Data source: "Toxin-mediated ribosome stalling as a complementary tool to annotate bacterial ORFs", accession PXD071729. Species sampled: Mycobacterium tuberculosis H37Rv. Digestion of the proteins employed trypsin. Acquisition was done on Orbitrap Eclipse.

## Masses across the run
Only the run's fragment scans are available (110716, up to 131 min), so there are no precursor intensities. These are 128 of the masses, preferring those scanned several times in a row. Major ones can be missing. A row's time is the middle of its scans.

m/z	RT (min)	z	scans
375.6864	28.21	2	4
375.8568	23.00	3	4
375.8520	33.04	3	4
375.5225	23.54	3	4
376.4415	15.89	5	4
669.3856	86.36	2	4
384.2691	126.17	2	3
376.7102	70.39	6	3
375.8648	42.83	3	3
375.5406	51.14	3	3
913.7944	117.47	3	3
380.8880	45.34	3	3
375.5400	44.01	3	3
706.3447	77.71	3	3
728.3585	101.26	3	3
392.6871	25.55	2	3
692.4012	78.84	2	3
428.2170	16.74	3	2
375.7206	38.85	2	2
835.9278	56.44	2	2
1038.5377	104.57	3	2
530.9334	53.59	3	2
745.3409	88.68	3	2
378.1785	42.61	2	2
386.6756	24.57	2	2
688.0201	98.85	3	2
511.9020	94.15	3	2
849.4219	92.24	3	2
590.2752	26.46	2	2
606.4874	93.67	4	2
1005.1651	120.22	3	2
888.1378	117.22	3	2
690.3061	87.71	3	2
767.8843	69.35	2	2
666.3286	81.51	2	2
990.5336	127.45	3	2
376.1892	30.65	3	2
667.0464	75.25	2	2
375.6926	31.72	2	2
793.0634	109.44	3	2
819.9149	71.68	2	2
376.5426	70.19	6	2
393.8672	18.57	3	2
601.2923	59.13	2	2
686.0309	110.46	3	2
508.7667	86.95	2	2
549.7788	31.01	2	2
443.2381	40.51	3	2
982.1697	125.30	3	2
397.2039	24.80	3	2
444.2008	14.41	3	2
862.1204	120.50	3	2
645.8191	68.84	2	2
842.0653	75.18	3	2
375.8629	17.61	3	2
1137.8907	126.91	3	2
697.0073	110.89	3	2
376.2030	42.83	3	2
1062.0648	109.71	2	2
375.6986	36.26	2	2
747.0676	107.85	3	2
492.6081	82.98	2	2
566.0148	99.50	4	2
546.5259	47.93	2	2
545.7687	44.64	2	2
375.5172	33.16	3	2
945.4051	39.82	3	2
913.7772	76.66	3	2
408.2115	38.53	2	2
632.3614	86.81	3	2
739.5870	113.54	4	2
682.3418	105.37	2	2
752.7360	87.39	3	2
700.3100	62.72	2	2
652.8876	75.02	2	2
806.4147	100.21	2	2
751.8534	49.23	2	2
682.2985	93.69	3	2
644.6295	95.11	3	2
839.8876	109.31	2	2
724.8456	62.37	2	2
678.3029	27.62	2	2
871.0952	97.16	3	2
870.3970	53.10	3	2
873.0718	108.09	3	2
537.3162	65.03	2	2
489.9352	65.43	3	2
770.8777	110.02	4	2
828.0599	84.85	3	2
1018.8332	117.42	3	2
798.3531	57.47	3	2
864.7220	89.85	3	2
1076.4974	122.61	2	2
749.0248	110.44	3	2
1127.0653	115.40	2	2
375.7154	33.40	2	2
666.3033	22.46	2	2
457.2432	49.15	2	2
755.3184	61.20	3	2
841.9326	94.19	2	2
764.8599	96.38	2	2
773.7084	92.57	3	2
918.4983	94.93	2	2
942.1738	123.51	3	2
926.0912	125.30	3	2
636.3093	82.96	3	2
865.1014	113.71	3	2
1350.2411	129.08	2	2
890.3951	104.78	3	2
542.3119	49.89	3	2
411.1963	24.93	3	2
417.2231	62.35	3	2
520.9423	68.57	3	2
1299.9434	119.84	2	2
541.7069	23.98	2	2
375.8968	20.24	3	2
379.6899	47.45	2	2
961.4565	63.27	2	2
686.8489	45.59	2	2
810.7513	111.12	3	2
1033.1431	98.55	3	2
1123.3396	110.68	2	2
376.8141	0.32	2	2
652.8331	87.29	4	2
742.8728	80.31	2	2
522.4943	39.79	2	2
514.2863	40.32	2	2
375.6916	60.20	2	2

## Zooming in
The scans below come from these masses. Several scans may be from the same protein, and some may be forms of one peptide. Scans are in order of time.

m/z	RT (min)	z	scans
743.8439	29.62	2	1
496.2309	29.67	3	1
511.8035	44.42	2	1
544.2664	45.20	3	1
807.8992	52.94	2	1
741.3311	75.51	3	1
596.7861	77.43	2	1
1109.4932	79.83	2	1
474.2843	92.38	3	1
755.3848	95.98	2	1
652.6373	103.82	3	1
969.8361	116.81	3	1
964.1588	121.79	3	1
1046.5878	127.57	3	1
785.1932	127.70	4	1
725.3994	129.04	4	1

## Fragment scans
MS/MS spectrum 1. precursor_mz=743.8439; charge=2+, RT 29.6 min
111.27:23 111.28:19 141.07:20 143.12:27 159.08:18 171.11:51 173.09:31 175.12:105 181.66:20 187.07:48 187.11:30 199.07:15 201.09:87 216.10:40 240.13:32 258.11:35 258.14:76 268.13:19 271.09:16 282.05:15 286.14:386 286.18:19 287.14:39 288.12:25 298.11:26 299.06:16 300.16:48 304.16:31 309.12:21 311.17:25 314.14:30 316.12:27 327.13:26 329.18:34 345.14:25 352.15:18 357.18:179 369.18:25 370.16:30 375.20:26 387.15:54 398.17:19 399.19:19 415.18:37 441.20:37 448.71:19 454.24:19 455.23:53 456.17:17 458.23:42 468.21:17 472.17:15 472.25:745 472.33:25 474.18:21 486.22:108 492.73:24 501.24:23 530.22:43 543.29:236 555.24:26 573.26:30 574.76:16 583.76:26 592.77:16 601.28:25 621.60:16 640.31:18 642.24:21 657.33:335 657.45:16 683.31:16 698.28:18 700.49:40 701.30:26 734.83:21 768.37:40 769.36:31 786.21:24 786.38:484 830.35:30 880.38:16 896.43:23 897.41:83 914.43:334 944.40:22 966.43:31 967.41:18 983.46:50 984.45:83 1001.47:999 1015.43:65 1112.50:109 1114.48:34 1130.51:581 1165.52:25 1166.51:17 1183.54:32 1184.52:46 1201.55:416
Putative peptide: ADVAESQENAPAER (99%)
Protein: Polyketide synthase Pks13 (pks13, I6X8D2)
Labelled peaks: 143.12 (VA-CO internal), 159.08 (a2), 171.11 (VA internal), 173.09 (AE-CO internal), 175.12 (y1), 187.07 (b2), 201.09 (AE internal), 216.10 (SQ internal), 240.13 (APA internal), 258.11 (QE internal), 258.14 (a3), 268.13 (b3-H2O), 286.14 (b3), 288.12 (AES internal), 300.16 (VAE internal), 304.16 (y2), 327.13 (ESQ-H2O internal), 329.18 (a4), 345.14 (ESQ internal), 357.18 (b4), 369.18 (APAE internal), 375.20 (y3), 415.18 (DVAE internal), 448.71 (y8-H2O²⁺), 454.24 (y4-H2O), 455.23 (y4-NH3), 458.23 (a5), 468.21 (b5-H2O), 472.25 (y4), 474.18 (ESQE internal), 486.22 (b5), 492.73 (y9-NH3²⁺), 501.24 (y9²⁺), 543.29 (y5), 555.24 (b6-H2O), 573.26 (b6), 601.28 (y11²⁺), 640.31 (y6-NH3), 657.33 (y6), 683.31 (b7-H2O), 768.37 (y7-H2O), 786.38 (y7), 830.35 (b8), 896.43 (y8-H2O), 897.41 (y8-NH3), 914.43 (y8), 944.40 (b9), 983.46 (y9-H2O), 984.45 (y9-NH3), 1001.47 (y9), 1015.43 (b10), 1112.50 (b11), 1130.51 (y10), 1165.52 (b12-H2O), 1184.52 (y11-NH3), 1201.55 (y11)

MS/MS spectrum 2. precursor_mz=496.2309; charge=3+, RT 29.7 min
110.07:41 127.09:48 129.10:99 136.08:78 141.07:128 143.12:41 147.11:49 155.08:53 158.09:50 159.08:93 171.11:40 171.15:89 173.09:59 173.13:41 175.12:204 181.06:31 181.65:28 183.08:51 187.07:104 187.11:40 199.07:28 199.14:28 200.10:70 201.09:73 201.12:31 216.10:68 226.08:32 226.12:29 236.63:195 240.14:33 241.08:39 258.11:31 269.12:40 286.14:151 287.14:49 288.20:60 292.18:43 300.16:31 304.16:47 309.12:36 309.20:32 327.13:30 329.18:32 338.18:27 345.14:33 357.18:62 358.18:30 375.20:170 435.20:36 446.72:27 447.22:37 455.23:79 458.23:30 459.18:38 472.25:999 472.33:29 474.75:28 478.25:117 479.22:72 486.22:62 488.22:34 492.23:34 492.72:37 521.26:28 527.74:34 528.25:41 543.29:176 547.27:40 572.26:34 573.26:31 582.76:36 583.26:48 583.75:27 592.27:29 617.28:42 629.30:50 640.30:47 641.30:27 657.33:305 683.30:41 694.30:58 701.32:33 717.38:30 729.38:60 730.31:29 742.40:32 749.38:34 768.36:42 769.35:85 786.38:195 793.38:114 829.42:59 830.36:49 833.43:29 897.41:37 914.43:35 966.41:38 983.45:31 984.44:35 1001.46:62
Same neutral mass as scan 1, in a different charge state and at about the same time. Shared peaks include scan 1's y2, y3, y4, y5, y6, y7, y8 and y9.
Putative peptide: ADVAESQENAPAER (99%)
Protein: Polyketide synthase Pks13 (pks13, I6X8D2)
Labelled peaks: 143.12 (VA-CO internal), 158.09 (y1-NH3), 159.08 (a2), 171.11 (VA internal), 173.09 (AE-CO internal), 175.12 (y1), 183.08 (AE-H2O internal), 187.07 (b2), 201.09 (AE internal), 216.10 (SQ internal), 236.63 (y4²⁺), 240.14 (APA internal), 258.11 (QE internal), 286.14 (b3), 287.14 (y2-NH3), 300.16 (VAE internal), 304.16 (y2), 327.13 (ESQ-H2O internal), 329.18 (a4), 345.14 (ESQ internal), 357.18 (b4), 358.18 (y3-NH3), 375.20 (y3), 455.23 (y4-NH3), 458.23 (a5), 459.18 (SQEN internal), 472.25 (y4), 486.22 (b5), 492.23 (y9-H2O²⁺), 492.72 (y9-NH3²⁺), 543.29 (y5), 573.26 (b6), 592.27 (y11-H2O²⁺), 640.30 (y6-NH3), 657.33 (y6), 683.30 (b7-H2O), 701.32 (b7), 768.36 (y7-H2O), 769.35 (y7-NH3), 786.38 (y7), 830.36 (b8), 897.41 (y8-NH3), 914.43 (y8), 983.45 (y9-H2O), 984.44 (y9-NH3), 1001.46 (y9)

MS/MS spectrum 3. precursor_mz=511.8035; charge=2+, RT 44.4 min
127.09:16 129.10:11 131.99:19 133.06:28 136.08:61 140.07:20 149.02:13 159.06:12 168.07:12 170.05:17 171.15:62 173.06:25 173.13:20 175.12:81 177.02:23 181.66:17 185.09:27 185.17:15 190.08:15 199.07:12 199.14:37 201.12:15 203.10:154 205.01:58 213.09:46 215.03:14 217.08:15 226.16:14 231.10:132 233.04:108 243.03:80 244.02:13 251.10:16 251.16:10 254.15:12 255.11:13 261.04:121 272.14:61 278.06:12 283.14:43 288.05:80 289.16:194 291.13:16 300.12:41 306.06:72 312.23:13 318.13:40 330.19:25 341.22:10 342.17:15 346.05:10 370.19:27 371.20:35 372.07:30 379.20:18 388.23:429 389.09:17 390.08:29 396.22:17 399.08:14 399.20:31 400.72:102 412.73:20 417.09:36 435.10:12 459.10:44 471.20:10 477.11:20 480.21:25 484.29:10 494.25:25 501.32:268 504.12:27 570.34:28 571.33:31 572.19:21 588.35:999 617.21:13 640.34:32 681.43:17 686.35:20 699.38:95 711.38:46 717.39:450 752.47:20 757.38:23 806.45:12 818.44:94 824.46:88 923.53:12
Putative peptide: VVLALQHDK (90%)
Protein: Polyketide synthase Pks13 (pks13, I6X8D2)
Labelled peaks: 129.10 (y1-H2O), 171.15 (a2), 199.14 (b2), 312.23 (b3), 399.20 (y3), 412.73 (y7²⁺), 640.34 (y5), 711.38 (y6), 806.45 (y7-H2O), 824.46 (y7), 923.53 (y8)

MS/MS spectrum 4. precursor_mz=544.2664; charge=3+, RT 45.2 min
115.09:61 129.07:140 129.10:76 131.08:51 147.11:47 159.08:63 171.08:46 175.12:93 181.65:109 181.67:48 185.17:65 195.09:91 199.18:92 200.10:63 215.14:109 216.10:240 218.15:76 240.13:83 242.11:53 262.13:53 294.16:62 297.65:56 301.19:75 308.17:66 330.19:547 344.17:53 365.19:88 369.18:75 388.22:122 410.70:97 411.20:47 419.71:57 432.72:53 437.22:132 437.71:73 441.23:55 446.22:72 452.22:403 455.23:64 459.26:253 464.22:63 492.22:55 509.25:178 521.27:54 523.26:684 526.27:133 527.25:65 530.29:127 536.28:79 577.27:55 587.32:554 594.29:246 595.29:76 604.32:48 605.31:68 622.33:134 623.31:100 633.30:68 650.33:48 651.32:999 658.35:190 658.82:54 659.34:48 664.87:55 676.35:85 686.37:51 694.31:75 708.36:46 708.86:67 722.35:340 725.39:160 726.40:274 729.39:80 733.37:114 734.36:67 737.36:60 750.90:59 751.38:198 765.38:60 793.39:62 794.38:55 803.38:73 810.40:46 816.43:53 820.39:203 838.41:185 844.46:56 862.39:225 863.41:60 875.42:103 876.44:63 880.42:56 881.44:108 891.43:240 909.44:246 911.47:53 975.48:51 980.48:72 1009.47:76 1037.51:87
Putative peptide: TNVGHLESAAGAASM(ox)AK (99%)
Protein: Polyketide synthase Pks13 (pks13, I6X8D2)
Labelled peaks: 129.07 (AG internal), 129.10 (y1-H2O), 131.08 (SA-CO internal), 147.11 (y1), 159.08 (SA internal), 195.09 (GH internal), 200.10 (AAG internal), 216.10 (b2), 218.15 (y2), 262.13 (y5²⁺), 294.16 (VGH internal), 297.65 (y6²⁺), 301.19 (y3-CH4SO), 308.17 (GHL internal), 365.19 (y3), 388.22 (y4-CH4SO), 410.70 (b8-H2O²⁺), 411.20 (b8-NH3²⁺), 419.71 (b8²⁺), 437.22 (GHLE internal), 446.22 (b9-H2O²⁺), 452.22 (y4), 455.23 (b9²⁺), 459.26 (y5-CH4SO), 492.22 (b5-NH3), 509.25 (b5), 523.26 (y5), 530.29 (y6-CH4SO), 577.27 (y6-NH3), 587.32 (y7-CH4SO), 594.29 (y6), 604.32 (b6-H2O), 605.31 (b6-NH3), 622.33 (b6), 633.30 (y7-H2O), 651.32 (y7), 658.35 (y8-CH4SO), 658.82 (y14²⁺), 676.35 (y15-CH4SO²⁺), 708.36 (y15²⁺), 708.86 (y15²⁺ M+1), 722.35 (y8), 729.39 (y9-CH4SO), 733.37 (b7-H2O), 734.36 (b7-NH3), 751.38 (b7), 765.38 (y16²⁺), 793.39 (y9), 820.39 (b8-H2O), 838.41 (b8), 880.42 (y10), 891.43 (b9-H2O), 909.44 (b9), 980.48 (b10), 1009.47 (y11), 1037.51 (b11)

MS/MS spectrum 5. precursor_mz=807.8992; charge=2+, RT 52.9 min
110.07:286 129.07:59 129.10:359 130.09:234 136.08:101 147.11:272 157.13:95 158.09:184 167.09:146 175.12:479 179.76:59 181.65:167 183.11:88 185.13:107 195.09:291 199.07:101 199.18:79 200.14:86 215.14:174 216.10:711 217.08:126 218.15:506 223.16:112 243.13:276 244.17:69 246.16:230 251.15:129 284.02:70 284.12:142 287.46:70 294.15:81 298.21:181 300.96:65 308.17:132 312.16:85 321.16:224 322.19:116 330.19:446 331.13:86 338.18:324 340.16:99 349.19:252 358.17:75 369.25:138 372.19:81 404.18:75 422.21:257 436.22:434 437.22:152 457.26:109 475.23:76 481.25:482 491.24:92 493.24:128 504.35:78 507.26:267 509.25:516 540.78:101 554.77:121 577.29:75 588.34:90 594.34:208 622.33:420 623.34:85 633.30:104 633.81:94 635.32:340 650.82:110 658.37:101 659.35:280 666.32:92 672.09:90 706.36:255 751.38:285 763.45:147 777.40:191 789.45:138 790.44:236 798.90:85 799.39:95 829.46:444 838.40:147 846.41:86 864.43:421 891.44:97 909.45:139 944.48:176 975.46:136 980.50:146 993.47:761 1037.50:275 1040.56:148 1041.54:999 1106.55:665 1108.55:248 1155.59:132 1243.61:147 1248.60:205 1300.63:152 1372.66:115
Relative to scan 4, this peptide measures about 15.99 Da lighter. Shared peaks include that scan's b5, b6, b7, b8, b9, b11, y1 and y2. Moved by the same mass: scan 4's y3 to 349.19, y4 to 436.22, y5 to 507.26, y7 to 635.32, y8 to 706.36.
Putative peptide: TNVGHLESAAGAASMAK (99%)
Protein: Polyketide synthase Pks13 (pks13, I6X8D2)
Labelled peaks: 110.07 (H immonium), 129.07 (AG internal), 129.10 (y1-H2O), 130.09 (y1-NH3), 147.11 (y1), 167.09 (GH-CO internal), 195.09 (GH internal), 199.07 (b2-NH3), 200.14 (y2-H2O), 215.14 (LE-CO internal), 216.10 (b2), 217.08 (ES internal), 218.15 (y2), 223.16 (HL-CO internal), 243.13 (LE internal), 251.15 (HL internal), 308.17 (GHL internal), 349.19 (y3), 372.19 (b4), 436.22 (y4), 481.25 (a5), 491.24 (b5-H2O), 507.26 (y5), 509.25 (b5), 554.77 (b12²⁺), 594.34 (a6), 622.33 (b6), 633.81 (b14²⁺), 635.32 (y7), 650.82 (y14²⁺), 706.36 (y8), 751.38 (b7), 777.40 (y9), 798.90 (precursor-H2O²⁺), 799.39 (precursor-NH3²⁺), 838.40 (b8), 846.41 (y10-H2O), 864.43 (y10), 891.44 (b9-H2O), 909.45 (b9), 975.46 (y11-H2O), 993.47 (y11), 1037.50 (b11), 1106.55 (y12), 1108.55 (b12), 1243.61 (y13), 1248.60 (b14-H2O), 1300.63 (y14)

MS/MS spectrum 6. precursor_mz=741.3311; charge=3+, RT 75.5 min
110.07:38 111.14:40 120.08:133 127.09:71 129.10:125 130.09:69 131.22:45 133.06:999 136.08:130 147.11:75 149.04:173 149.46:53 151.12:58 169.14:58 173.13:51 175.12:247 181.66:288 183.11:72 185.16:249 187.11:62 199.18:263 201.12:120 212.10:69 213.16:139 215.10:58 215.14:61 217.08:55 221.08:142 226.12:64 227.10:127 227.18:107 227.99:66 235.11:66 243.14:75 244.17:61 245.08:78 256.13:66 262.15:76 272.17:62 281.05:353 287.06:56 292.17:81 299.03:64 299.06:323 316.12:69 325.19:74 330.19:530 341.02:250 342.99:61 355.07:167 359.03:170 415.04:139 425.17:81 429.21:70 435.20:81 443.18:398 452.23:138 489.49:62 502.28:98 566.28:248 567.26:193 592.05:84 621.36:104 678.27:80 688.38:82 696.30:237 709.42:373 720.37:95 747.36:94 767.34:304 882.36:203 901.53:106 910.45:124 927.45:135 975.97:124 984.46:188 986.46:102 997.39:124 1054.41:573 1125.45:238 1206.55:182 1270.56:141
Putative peptide: IIEGEPETDLAGDDAEDW(kyn)SR (90%)
Protein: Polyketide synthase Pks13 (pks13, I6X8D2)
Labelled peaks: 175.12 (y1), 199.18 (a2), 227.18 (b2), 262.15 (y2), 316.12 (EGE internal), 435.20 (y3-NH3), 443.18 (PETD internal), 452.23 (y3), 567.26 (y4), 696.30 (y5), 767.34 (y6), 882.36 (y7), 984.46 (b9), 997.39 (y8), 1054.41 (y9), 1125.45 (y10)

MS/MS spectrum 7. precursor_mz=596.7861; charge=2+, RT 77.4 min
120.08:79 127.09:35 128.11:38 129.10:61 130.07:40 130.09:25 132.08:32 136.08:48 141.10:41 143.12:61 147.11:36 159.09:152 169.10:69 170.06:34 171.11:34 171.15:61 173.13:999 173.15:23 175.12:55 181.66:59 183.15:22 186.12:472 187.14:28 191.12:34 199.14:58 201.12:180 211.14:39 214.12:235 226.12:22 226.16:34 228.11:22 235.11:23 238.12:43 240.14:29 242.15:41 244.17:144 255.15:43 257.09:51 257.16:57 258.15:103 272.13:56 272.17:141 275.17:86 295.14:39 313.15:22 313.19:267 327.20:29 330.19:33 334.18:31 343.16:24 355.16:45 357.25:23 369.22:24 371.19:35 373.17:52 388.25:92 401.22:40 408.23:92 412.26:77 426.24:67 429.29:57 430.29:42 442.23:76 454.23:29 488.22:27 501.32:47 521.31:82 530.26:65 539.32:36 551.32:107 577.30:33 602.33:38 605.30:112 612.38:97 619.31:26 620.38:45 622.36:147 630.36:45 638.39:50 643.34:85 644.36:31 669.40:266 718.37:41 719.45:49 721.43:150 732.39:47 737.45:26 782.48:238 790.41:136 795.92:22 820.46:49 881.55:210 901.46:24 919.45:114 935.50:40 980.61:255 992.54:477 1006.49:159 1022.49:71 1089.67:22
Putative peptide: WSEFLEEPR (90%)
Protein: Polyketide synthase Pks13 (pks13, I6X8D2)
Labelled peaks: 120.08 (F immonium), 159.09 (W immonium), 175.12 (y1), 255.15 (y2-NH3), 272.17 (y2), 401.22 (y3), 530.26 (y4), 643.34 (y5), 790.41 (y6), 919.45 (y7), 1006.49 (y8)
Apparently also in the isolation window: NVVVLGPGTIPK (2+), giving 147.11 (y1), 214.12 (b2), 244.17 (y2), 313.19 (b3), 357.25 (y3), 412.26 (b4), 612.38 (y6), 669.40 (y7), 782.48 (y8), 881.55 (y9), 980.61 (y10)

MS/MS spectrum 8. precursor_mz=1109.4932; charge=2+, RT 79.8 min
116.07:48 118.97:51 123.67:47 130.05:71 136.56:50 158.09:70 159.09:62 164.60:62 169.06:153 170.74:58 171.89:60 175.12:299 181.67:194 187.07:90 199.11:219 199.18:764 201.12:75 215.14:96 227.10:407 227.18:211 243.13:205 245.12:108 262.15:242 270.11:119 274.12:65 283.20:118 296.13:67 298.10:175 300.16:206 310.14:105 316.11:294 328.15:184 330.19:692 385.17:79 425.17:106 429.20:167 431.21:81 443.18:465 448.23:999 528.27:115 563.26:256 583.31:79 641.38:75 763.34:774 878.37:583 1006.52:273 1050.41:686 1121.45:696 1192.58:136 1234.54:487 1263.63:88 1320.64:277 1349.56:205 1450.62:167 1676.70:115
Compared with scan 6, this peptide measures about 4.00 Da lighter. Shared peaks include that scan's b2, y1 and y2. Moved by the same mass: that scan's y3 to 448.23, y4 to 563.26, y6 to 763.34, y7 to 878.37, y9 to 1050.41.
Putative peptide: IIEGEPETDLAGDDAEDWSR (99%)
Protein: Polyketide synthase Pks13 (pks13, I6X8D2)
Labelled peaks: 158.09 (y1-NH3), 159.09 (W immonium), 169.06 (EG-H2O internal), 175.12 (y1), 187.07 (EG internal), 199.11 (EP-CO internal), 199.18 (a2), 215.14 (IE-CO internal), 227.10 (EP internal), 227.18 (b2), 243.13 (IE internal), 245.12 (y2-NH3), 262.15 (y2), 274.12 (WS internal), 298.10 (EGE-H2O internal), 300.16 (IEG internal), 310.14 (PET-H2O internal), 316.11 (EGE internal), 328.15 (PET internal), 429.20 (IEGE internal), 431.21 (y3-NH3), 443.18 (PETD internal), 448.23 (y3), 563.26 (y4), 763.34 (y6), 878.37 (y7), 1050.41 (y9), 1121.45 (y10), 1234.54 (y11), 1349.56 (y12), 1450.62 (y13), 1676.70 (y15)

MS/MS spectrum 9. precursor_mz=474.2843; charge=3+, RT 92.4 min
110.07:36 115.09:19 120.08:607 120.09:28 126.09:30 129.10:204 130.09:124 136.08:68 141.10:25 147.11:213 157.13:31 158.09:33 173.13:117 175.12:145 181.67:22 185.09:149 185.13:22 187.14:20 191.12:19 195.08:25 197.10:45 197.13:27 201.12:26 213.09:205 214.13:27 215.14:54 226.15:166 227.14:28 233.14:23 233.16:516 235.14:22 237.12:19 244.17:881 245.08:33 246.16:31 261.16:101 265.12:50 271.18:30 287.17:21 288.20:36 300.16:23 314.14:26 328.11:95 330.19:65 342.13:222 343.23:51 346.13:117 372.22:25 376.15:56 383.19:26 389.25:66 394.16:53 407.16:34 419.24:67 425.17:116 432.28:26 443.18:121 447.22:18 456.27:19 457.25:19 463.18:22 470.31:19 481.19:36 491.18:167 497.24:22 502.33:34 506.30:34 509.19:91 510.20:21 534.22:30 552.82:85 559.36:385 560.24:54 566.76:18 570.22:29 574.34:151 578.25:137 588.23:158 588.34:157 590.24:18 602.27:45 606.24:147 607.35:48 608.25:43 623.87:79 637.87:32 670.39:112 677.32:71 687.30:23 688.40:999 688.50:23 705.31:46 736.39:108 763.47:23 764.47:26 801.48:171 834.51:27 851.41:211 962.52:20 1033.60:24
Putative peptide: GRPADRPALLGAVK (90%)
Protein: Polyketide synthase Pks13 (pks13, I6X8D2)
Labelled peaks: 129.10 (y1-H2O), 130.09 (y1-NH3), 147.11 (y1), 197.10 (b2-NH3), 214.13 (b2), 244.17 (y5²⁺), 552.82 (b11²⁺), 588.34 (b12²⁺), 637.87 (b13²⁺)

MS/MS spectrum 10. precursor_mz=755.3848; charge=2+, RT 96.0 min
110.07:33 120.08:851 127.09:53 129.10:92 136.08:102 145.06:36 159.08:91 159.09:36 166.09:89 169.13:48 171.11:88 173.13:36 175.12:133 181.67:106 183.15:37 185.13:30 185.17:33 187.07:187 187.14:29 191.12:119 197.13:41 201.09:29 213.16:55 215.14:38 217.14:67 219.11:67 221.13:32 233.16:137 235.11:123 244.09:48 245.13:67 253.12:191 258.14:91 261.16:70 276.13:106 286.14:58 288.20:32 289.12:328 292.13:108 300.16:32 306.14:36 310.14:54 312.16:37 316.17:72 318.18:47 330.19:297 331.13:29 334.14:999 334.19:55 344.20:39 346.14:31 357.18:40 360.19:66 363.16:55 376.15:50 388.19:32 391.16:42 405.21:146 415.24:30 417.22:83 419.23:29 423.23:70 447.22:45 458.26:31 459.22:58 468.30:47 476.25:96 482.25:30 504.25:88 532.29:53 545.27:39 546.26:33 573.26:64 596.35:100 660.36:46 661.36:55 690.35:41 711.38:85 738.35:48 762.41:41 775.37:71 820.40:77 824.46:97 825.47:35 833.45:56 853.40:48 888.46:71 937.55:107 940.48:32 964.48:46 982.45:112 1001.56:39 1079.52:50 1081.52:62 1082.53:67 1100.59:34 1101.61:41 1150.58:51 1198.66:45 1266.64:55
Putative peptide: LMALVEYSADEIR (90%)
Protein: Polyketide synthase Pks13 (pks13, I6X8D2)
Labelled peaks: 136.08 (Y immonium), 175.12 (y1), 217.14 (a2), 245.13 (b2), 288.20 (y2), 316.17 (b3), 690.35 (y6), 853.40 (y7), 982.45 (y8), 1081.52 (y9), 1082.53 (y9 M+1)

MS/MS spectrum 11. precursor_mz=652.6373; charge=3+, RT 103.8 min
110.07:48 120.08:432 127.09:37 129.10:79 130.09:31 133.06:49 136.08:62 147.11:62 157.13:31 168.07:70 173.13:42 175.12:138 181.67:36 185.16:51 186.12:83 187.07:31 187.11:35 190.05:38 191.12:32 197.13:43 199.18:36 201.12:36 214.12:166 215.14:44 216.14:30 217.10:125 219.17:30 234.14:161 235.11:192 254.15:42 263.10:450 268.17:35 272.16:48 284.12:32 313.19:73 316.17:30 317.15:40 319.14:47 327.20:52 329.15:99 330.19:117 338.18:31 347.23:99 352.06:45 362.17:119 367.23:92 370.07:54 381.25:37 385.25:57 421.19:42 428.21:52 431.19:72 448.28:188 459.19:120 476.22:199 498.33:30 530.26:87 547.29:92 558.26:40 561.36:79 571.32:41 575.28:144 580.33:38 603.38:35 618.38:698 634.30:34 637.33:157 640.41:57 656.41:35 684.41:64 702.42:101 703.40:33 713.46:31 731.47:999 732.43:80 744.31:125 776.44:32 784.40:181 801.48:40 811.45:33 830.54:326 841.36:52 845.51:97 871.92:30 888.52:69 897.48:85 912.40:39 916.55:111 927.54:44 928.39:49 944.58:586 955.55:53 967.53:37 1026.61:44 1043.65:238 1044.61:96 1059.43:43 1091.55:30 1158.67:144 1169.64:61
Putative peptide: SHLMGEGEAM(ox)LFGEYIR (80%); or SHLM(ox)GEGEAMLFGEYIR (10%)
Protein: Polyketide synthase Pks13 (pks13, I6X8D2)
Labelled peaks, assuming the first: 110.07 (H immonium), 120.08 (F immonium), 136.08 (Y immonium), 175.12 (y1), 319.14 (b6-H2O²⁺), 338.18 (b3), 421.19 (b8²⁺), 637.33 (y5), 744.31 (b14-H2O²⁺), 784.40 (y6), 841.36 (b8), 897.48 (y7), 912.40 (b9), 1059.43 (b10)
Apparently also in the isolation window: FDVNVIGLTLSK (2+), giving 147.11 (y1), 234.14 (y2), 263.10 (b2), 347.23 (y3), 362.17 (b3), 448.28 (y4), 476.22 (b4), 561.36 (y5), 575.28 (b5), 618.38 (y6), 731.47 (y7), 830.54 (y8), 944.58 (y9), 1043.65 (y10), 1158.67 (y11)

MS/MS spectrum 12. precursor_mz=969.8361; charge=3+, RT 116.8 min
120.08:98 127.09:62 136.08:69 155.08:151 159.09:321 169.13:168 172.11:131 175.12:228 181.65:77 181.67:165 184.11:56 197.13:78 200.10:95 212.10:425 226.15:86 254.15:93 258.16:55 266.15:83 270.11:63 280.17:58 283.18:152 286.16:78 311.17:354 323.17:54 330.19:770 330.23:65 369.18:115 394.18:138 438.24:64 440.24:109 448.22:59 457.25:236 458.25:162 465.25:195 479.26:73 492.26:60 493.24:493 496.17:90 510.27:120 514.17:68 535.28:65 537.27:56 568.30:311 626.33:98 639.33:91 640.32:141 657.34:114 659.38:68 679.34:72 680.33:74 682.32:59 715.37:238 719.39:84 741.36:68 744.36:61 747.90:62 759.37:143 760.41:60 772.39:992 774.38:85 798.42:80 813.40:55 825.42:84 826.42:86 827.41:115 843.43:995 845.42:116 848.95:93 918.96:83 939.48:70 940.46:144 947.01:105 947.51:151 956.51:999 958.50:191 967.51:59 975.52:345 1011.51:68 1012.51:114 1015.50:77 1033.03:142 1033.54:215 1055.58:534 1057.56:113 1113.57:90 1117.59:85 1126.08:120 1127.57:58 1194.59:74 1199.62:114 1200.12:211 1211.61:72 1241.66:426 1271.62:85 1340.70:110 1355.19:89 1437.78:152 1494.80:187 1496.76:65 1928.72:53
Putative peptide: QAPNVFSVDGPVTTGPVWVLAGFGAQHR (99%)
Protein: Polyketide synthase Pks13 (pks13, I6X8D2)
Labelled peaks: 120.08 (F immonium), 127.09 (GP-CO internal), 155.08 (GP internal), 159.09 (W immonium), 169.13 (PV-CO internal), 172.11 (a2), 175.12 (y1), 184.11 (PN-CO internal), 197.13 (PV internal), 200.10 (b2), 212.10 (PN internal), 254.15 (GPV internal), 258.16 (VW-CO internal), 270.11 (DGP internal), 286.16 (VW internal), 311.17 (PNV internal), 369.18 (VDGP internal), 394.18 (b4-NH3), 440.24 (y3), 448.22 (NVFS internal), 492.26 (b5-H2O), 493.24 (b5-NH3), 510.27 (b5), 568.30 (y5), 639.33 (b6-H2O), 657.34 (b6), 715.37 (y6), 719.39 (y13²⁺), 744.36 (b7), 747.90 (y14²⁺), 772.39 (y7), 798.42 (y15²⁺), 825.42 (b8-H2O), 826.42 (b8-NH3), 843.43 (b8), 848.95 (y16²⁺), 939.48 (y9-NH3), 940.46 (b9-H2O), 947.01 (y18²⁺), 947.51 (y18²⁺ M+1), 956.51 (y9), 975.52 (y19²⁺), 1033.03 (y20²⁺), 1033.54 (y20²⁺ M+1), 1055.58 (y10), 1117.59 (y22-NH3²⁺), 1126.08 (y22²⁺), 1194.59 (b12-NH3), 1199.62 (y23²⁺), 1200.12 (y23²⁺ M+1), 1211.61 (b12), 1241.66 (y11), 1437.78 (y13), 1494.80 (y14)

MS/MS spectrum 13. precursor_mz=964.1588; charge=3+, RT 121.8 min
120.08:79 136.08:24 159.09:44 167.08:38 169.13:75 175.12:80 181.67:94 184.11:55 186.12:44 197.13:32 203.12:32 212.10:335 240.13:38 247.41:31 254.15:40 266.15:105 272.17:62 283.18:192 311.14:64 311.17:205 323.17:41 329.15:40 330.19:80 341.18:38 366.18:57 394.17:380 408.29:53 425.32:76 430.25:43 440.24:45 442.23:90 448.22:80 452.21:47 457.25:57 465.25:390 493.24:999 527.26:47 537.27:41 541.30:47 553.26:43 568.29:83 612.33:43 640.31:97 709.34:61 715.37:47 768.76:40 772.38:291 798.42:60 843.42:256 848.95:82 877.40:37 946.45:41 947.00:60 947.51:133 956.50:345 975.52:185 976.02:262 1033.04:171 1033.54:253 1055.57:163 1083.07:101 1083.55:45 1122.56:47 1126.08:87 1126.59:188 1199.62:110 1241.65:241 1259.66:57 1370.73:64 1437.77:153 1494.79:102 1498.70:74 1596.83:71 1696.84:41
Compared with scan 12, the neutral mass is about 17.03 Da lighter. Shared peaks include scan 12's y14, y15²⁺, y16²⁺, y18²⁺, y19²⁺, y20²⁺, y22²⁺ and y23²⁺. Shifted by that mass: scan 12's b5 to 493.24, b6 to 640.31.
Putative peptide: (pyro)-QAPNVFSVDGPVTTGPVWVLAGFGAQHR (99%)
Protein: Polyketide synthase Pks13 (pks13, I6X8D2)
Labelled peaks: 120.08 (F immonium), 159.09 (W immonium), 169.13 (PV-CO internal), 175.12 (y1), 184.11 (PN-CO internal), 197.13 (PV internal), 212.10 (PN internal), 254.15 (GPV internal), 311.17 (PNV internal), 366.18 (a4), 394.17 (b4), 440.24 (y3), 448.22 (NVFS internal), 465.25 (a5), 493.24 (b5), 568.29 (y5), 640.31 (b6), 709.34 (b7-H2O), 715.37 (y6), 772.38 (y7), 798.42 (y15²⁺), 843.42 (y8), 848.95 (y16²⁺), 947.00 (y18²⁺), 947.51 (y18²⁺ M+1), 956.50 (y9), 975.52 (y19²⁺), 976.02 (y19²⁺ M+1), 1033.04 (y20²⁺), 1033.54 (y20²⁺ M+1), 1055.57 (y10), 1126.08 (y22²⁺), 1126.59 (y22²⁺ M+1), 1199.62 (y23²⁺), 1241.65 (y11), 1437.77 (y13), 1494.79 (y14)

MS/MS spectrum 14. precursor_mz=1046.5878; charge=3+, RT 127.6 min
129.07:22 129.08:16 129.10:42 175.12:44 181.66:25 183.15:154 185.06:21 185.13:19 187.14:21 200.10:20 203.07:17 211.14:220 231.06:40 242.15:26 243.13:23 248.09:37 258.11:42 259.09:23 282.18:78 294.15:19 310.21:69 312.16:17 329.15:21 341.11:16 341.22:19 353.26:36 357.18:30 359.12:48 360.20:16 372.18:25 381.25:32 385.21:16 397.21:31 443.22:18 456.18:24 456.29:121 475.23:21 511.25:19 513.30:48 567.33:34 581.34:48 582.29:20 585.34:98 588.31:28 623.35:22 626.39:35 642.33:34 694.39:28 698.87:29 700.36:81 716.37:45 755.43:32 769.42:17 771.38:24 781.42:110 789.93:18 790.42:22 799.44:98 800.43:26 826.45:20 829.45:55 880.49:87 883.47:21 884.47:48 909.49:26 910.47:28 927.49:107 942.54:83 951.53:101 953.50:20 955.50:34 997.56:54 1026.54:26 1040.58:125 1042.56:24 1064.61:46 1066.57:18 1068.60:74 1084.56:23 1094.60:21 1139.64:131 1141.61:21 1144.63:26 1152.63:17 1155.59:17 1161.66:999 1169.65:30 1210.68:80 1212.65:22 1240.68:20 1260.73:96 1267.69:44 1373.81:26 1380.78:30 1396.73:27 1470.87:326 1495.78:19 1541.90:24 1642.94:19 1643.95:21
Putative peptide: LKEAALEELAAQEVTAPLVPLAVSAFLTSR (99%)
Protein: Polyketide synthase Pks13 (pks13, I6X8D2)
Labelled peaks: 175.12 (y1), 183.15 (PL-CO internal), 185.13 (AL internal), 200.10 (AQ internal), 211.14 (PL internal), 243.13 (LE internal), 258.11 (QE internal), 259.09 (EE internal), 282.18 (APL internal), 310.21 (PLV internal), 329.15 (AQE internal), 357.18 (QEV internal), 372.18 (LEE internal), 381.25 (APLV internal), 385.21 (EAAL internal), 443.22 (ALEE internal), 513.30 (b5), 581.34 (y11²⁺), 623.35 (y5), 626.39 (b6), 694.39 (y6), 698.87 (b13²⁺), 755.43 (b7), 781.42 (y7), 789.93 (b15-H2O²⁺), 790.42 (b15-NH3²⁺), 880.49 (y8), 884.47 (b8), 951.53 (y9), 997.56 (b9), 1040.58 (precursor-H2O³⁺), 1064.61 (y10), 1068.60 (b10), 1139.64 (b11), 1144.63 (y11-NH3), 1161.66 (y11), 1260.73 (y12), 1267.69 (b12), 1373.81 (y13), 1396.73 (b13), 1470.87 (y14), 1541.90 (y15), 1642.94 (y16), 1643.95 (y16 M+1)

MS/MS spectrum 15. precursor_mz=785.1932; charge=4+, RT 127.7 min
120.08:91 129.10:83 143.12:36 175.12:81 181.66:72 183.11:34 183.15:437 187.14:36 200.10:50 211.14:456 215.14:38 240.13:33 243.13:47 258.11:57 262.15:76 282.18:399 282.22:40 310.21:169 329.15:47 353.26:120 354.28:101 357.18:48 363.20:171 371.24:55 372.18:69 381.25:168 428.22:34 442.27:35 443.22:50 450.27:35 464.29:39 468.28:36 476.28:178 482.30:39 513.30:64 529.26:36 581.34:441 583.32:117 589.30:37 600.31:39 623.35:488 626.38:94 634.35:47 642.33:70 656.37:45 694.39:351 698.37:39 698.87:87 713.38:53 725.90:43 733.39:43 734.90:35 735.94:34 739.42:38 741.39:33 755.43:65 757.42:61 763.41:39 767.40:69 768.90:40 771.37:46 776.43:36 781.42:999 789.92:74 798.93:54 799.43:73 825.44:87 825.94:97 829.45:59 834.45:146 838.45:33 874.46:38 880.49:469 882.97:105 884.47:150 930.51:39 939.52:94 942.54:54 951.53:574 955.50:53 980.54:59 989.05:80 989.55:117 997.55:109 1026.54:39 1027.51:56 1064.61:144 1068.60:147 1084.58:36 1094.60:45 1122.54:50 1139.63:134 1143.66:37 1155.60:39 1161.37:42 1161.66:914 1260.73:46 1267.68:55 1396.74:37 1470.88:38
The same neutral mass as scan 14, at another charge and at about the same time. The peaks in common include that scan's y7, y8, y9, y10, y11, y11²⁺, y12 and y14.
Putative peptide: LKEAALEELAAQEVTAPLVPLAVSAFLTSR (99%)
Protein: Polyketide synthase Pks13 (pks13, I6X8D2)
Labelled peaks: 120.08 (F immonium), 175.12 (y1), 183.15 (PL-CO internal), 187.14 (LT-CO internal), 200.10 (AQ internal), 211.14 (PL internal), 215.14 (LT internal), 243.13 (LE internal), 258.11 (QE internal), 262.15 (y2), 282.18 (APL internal), 310.21 (PLV internal), 329.15 (AQE internal), 357.18 (QEV internal), 363.20 (y3), 372.18 (LEE internal), 381.25 (APLV internal), 442.27 (b4), 443.22 (ALEE internal), 468.28 (PLAVS internal), 476.28 (y4), 513.30 (b5), 581.34 (y11²⁺), 623.35 (y5), 626.38 (b6), 634.35 (b12²⁺), 694.39 (y6), 698.87 (b13²⁺), 735.94 (y14²⁺), 755.43 (b7), 763.41 (y7-H2O), 781.42 (y7), 789.92 (b15-H2O²⁺), 798.93 (b15²⁺), 799.43 (b15²⁺ M+1), 825.44 (b16-H2O²⁺), 825.94 (b16-NH3²⁺), 834.45 (b16²⁺), 874.46 (b17-NH3²⁺), 880.49 (y8), 882.97 (b17²⁺), 884.47 (b8), 930.51 (b18-H2O²⁺), 939.52 (b18²⁺), 951.53 (y9), 980.54 (b9-NH3), 989.05 (b19²⁺), 989.55 (b19²⁺ M+1), 997.55 (b9), 1064.61 (y10), 1068.60 (b10), 1139.63 (b11), 1143.66 (y11-H2O), 1161.66 (y11), 1260.73 (y12), 1267.68 (b12), 1396.74 (b13), 1470.88 (y14)

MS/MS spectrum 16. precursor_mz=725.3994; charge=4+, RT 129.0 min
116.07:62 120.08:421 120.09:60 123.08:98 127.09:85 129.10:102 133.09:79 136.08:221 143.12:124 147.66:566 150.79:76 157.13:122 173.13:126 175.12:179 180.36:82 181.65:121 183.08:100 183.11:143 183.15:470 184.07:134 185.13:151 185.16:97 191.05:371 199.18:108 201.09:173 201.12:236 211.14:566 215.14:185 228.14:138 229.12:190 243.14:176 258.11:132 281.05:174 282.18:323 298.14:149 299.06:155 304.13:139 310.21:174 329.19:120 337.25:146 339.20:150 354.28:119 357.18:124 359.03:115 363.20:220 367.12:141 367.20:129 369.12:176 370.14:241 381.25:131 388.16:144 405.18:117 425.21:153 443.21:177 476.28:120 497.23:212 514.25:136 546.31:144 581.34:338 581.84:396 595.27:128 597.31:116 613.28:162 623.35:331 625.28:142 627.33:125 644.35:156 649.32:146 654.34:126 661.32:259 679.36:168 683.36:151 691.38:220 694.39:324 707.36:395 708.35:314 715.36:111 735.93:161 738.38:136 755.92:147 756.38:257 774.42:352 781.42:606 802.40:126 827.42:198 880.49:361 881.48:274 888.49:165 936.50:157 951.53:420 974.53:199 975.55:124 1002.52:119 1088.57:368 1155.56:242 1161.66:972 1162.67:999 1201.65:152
Putative peptide: EAALEELAAQEVTAPLVPLAVSAFLTSR at M+2 (99%)
Protein: Polyketide synthase Pks13 (pks13, I6X8D2)
Labelled peaks: 120.08 (F immonium), 175.12 (y1), 183.08 (b2-H2O), 201.09 (b2), 282.18 (APL internal), 310.21 (PLV internal), 357.18 (QEV internal), 363.20 (y3), 367.20 (b4-H2O), 476.28 (y4), 514.25 (b5), 581.34 (y11²⁺), 581.84 (y11²⁺ M+1), 623.35 (y5), 625.28 (b6-H2O), 694.39 (y6), 735.93 (y14²⁺), 738.38 (b7-H2O), 756.38 (b7), 781.42 (y7), 827.42 (b8), 880.49 (y8), 951.53 (y9), 1155.56 (b11), 1161.66 (y11), 1162.67 (y11 M+1)

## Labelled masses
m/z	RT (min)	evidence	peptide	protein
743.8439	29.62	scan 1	ADVAESQENAPAER	pks13
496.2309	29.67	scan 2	ADVAESQENAPAER	pks13
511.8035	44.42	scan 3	VVLALQHDK	pks13
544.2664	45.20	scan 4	TNVGHLESAAGAASM(ox)AK	pks13
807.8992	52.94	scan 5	TNVGHLESAAGAASMAK	pks13
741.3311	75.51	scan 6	IIEGEPETDLAGDDAEDW(kyn)SR	pks13
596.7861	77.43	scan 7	WSEFLEEPR	pks13
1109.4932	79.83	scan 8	IIEGEPETDLAGDDAEDWSR	pks13
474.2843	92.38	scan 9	GRPADRPALLGAVK	pks13
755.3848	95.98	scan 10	LMALVEYSADEIR	pks13
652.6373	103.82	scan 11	SHLMGEGEAM(ox)LFGEYIR (site uncertain)	pks13
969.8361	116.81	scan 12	QAPNVFSVDGPVTTGPVWVLAGFGAQHR	pks13
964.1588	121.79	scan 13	(pyro)-QAPNVFSVDGPVTTGPVWVLAGFGAQHR	pks13
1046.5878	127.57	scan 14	LKEAALEELAAQEVTAPLVPLAVSAFLTSR	pks13
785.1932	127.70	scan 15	LKEAALEELAAQEVTAPLVPLAVSAFLTSR	pks13
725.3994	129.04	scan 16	EAALEELAAQEVTAPLVPLAVSAFLTSR at M+2	pks13

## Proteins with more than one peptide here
- Scans 1, 2, 3, 4, 5, 6, 7, 8, 9, 10, 11, 12, 13, 14, 15 and 16: 11 peptides of Polyketide synthase Pks13 (pks13, I6X8D2). These scans cover residues 2-15, 91-110, 157-165, 445-484, 607-636, 697-724 and 827-856 of its 1733 residues.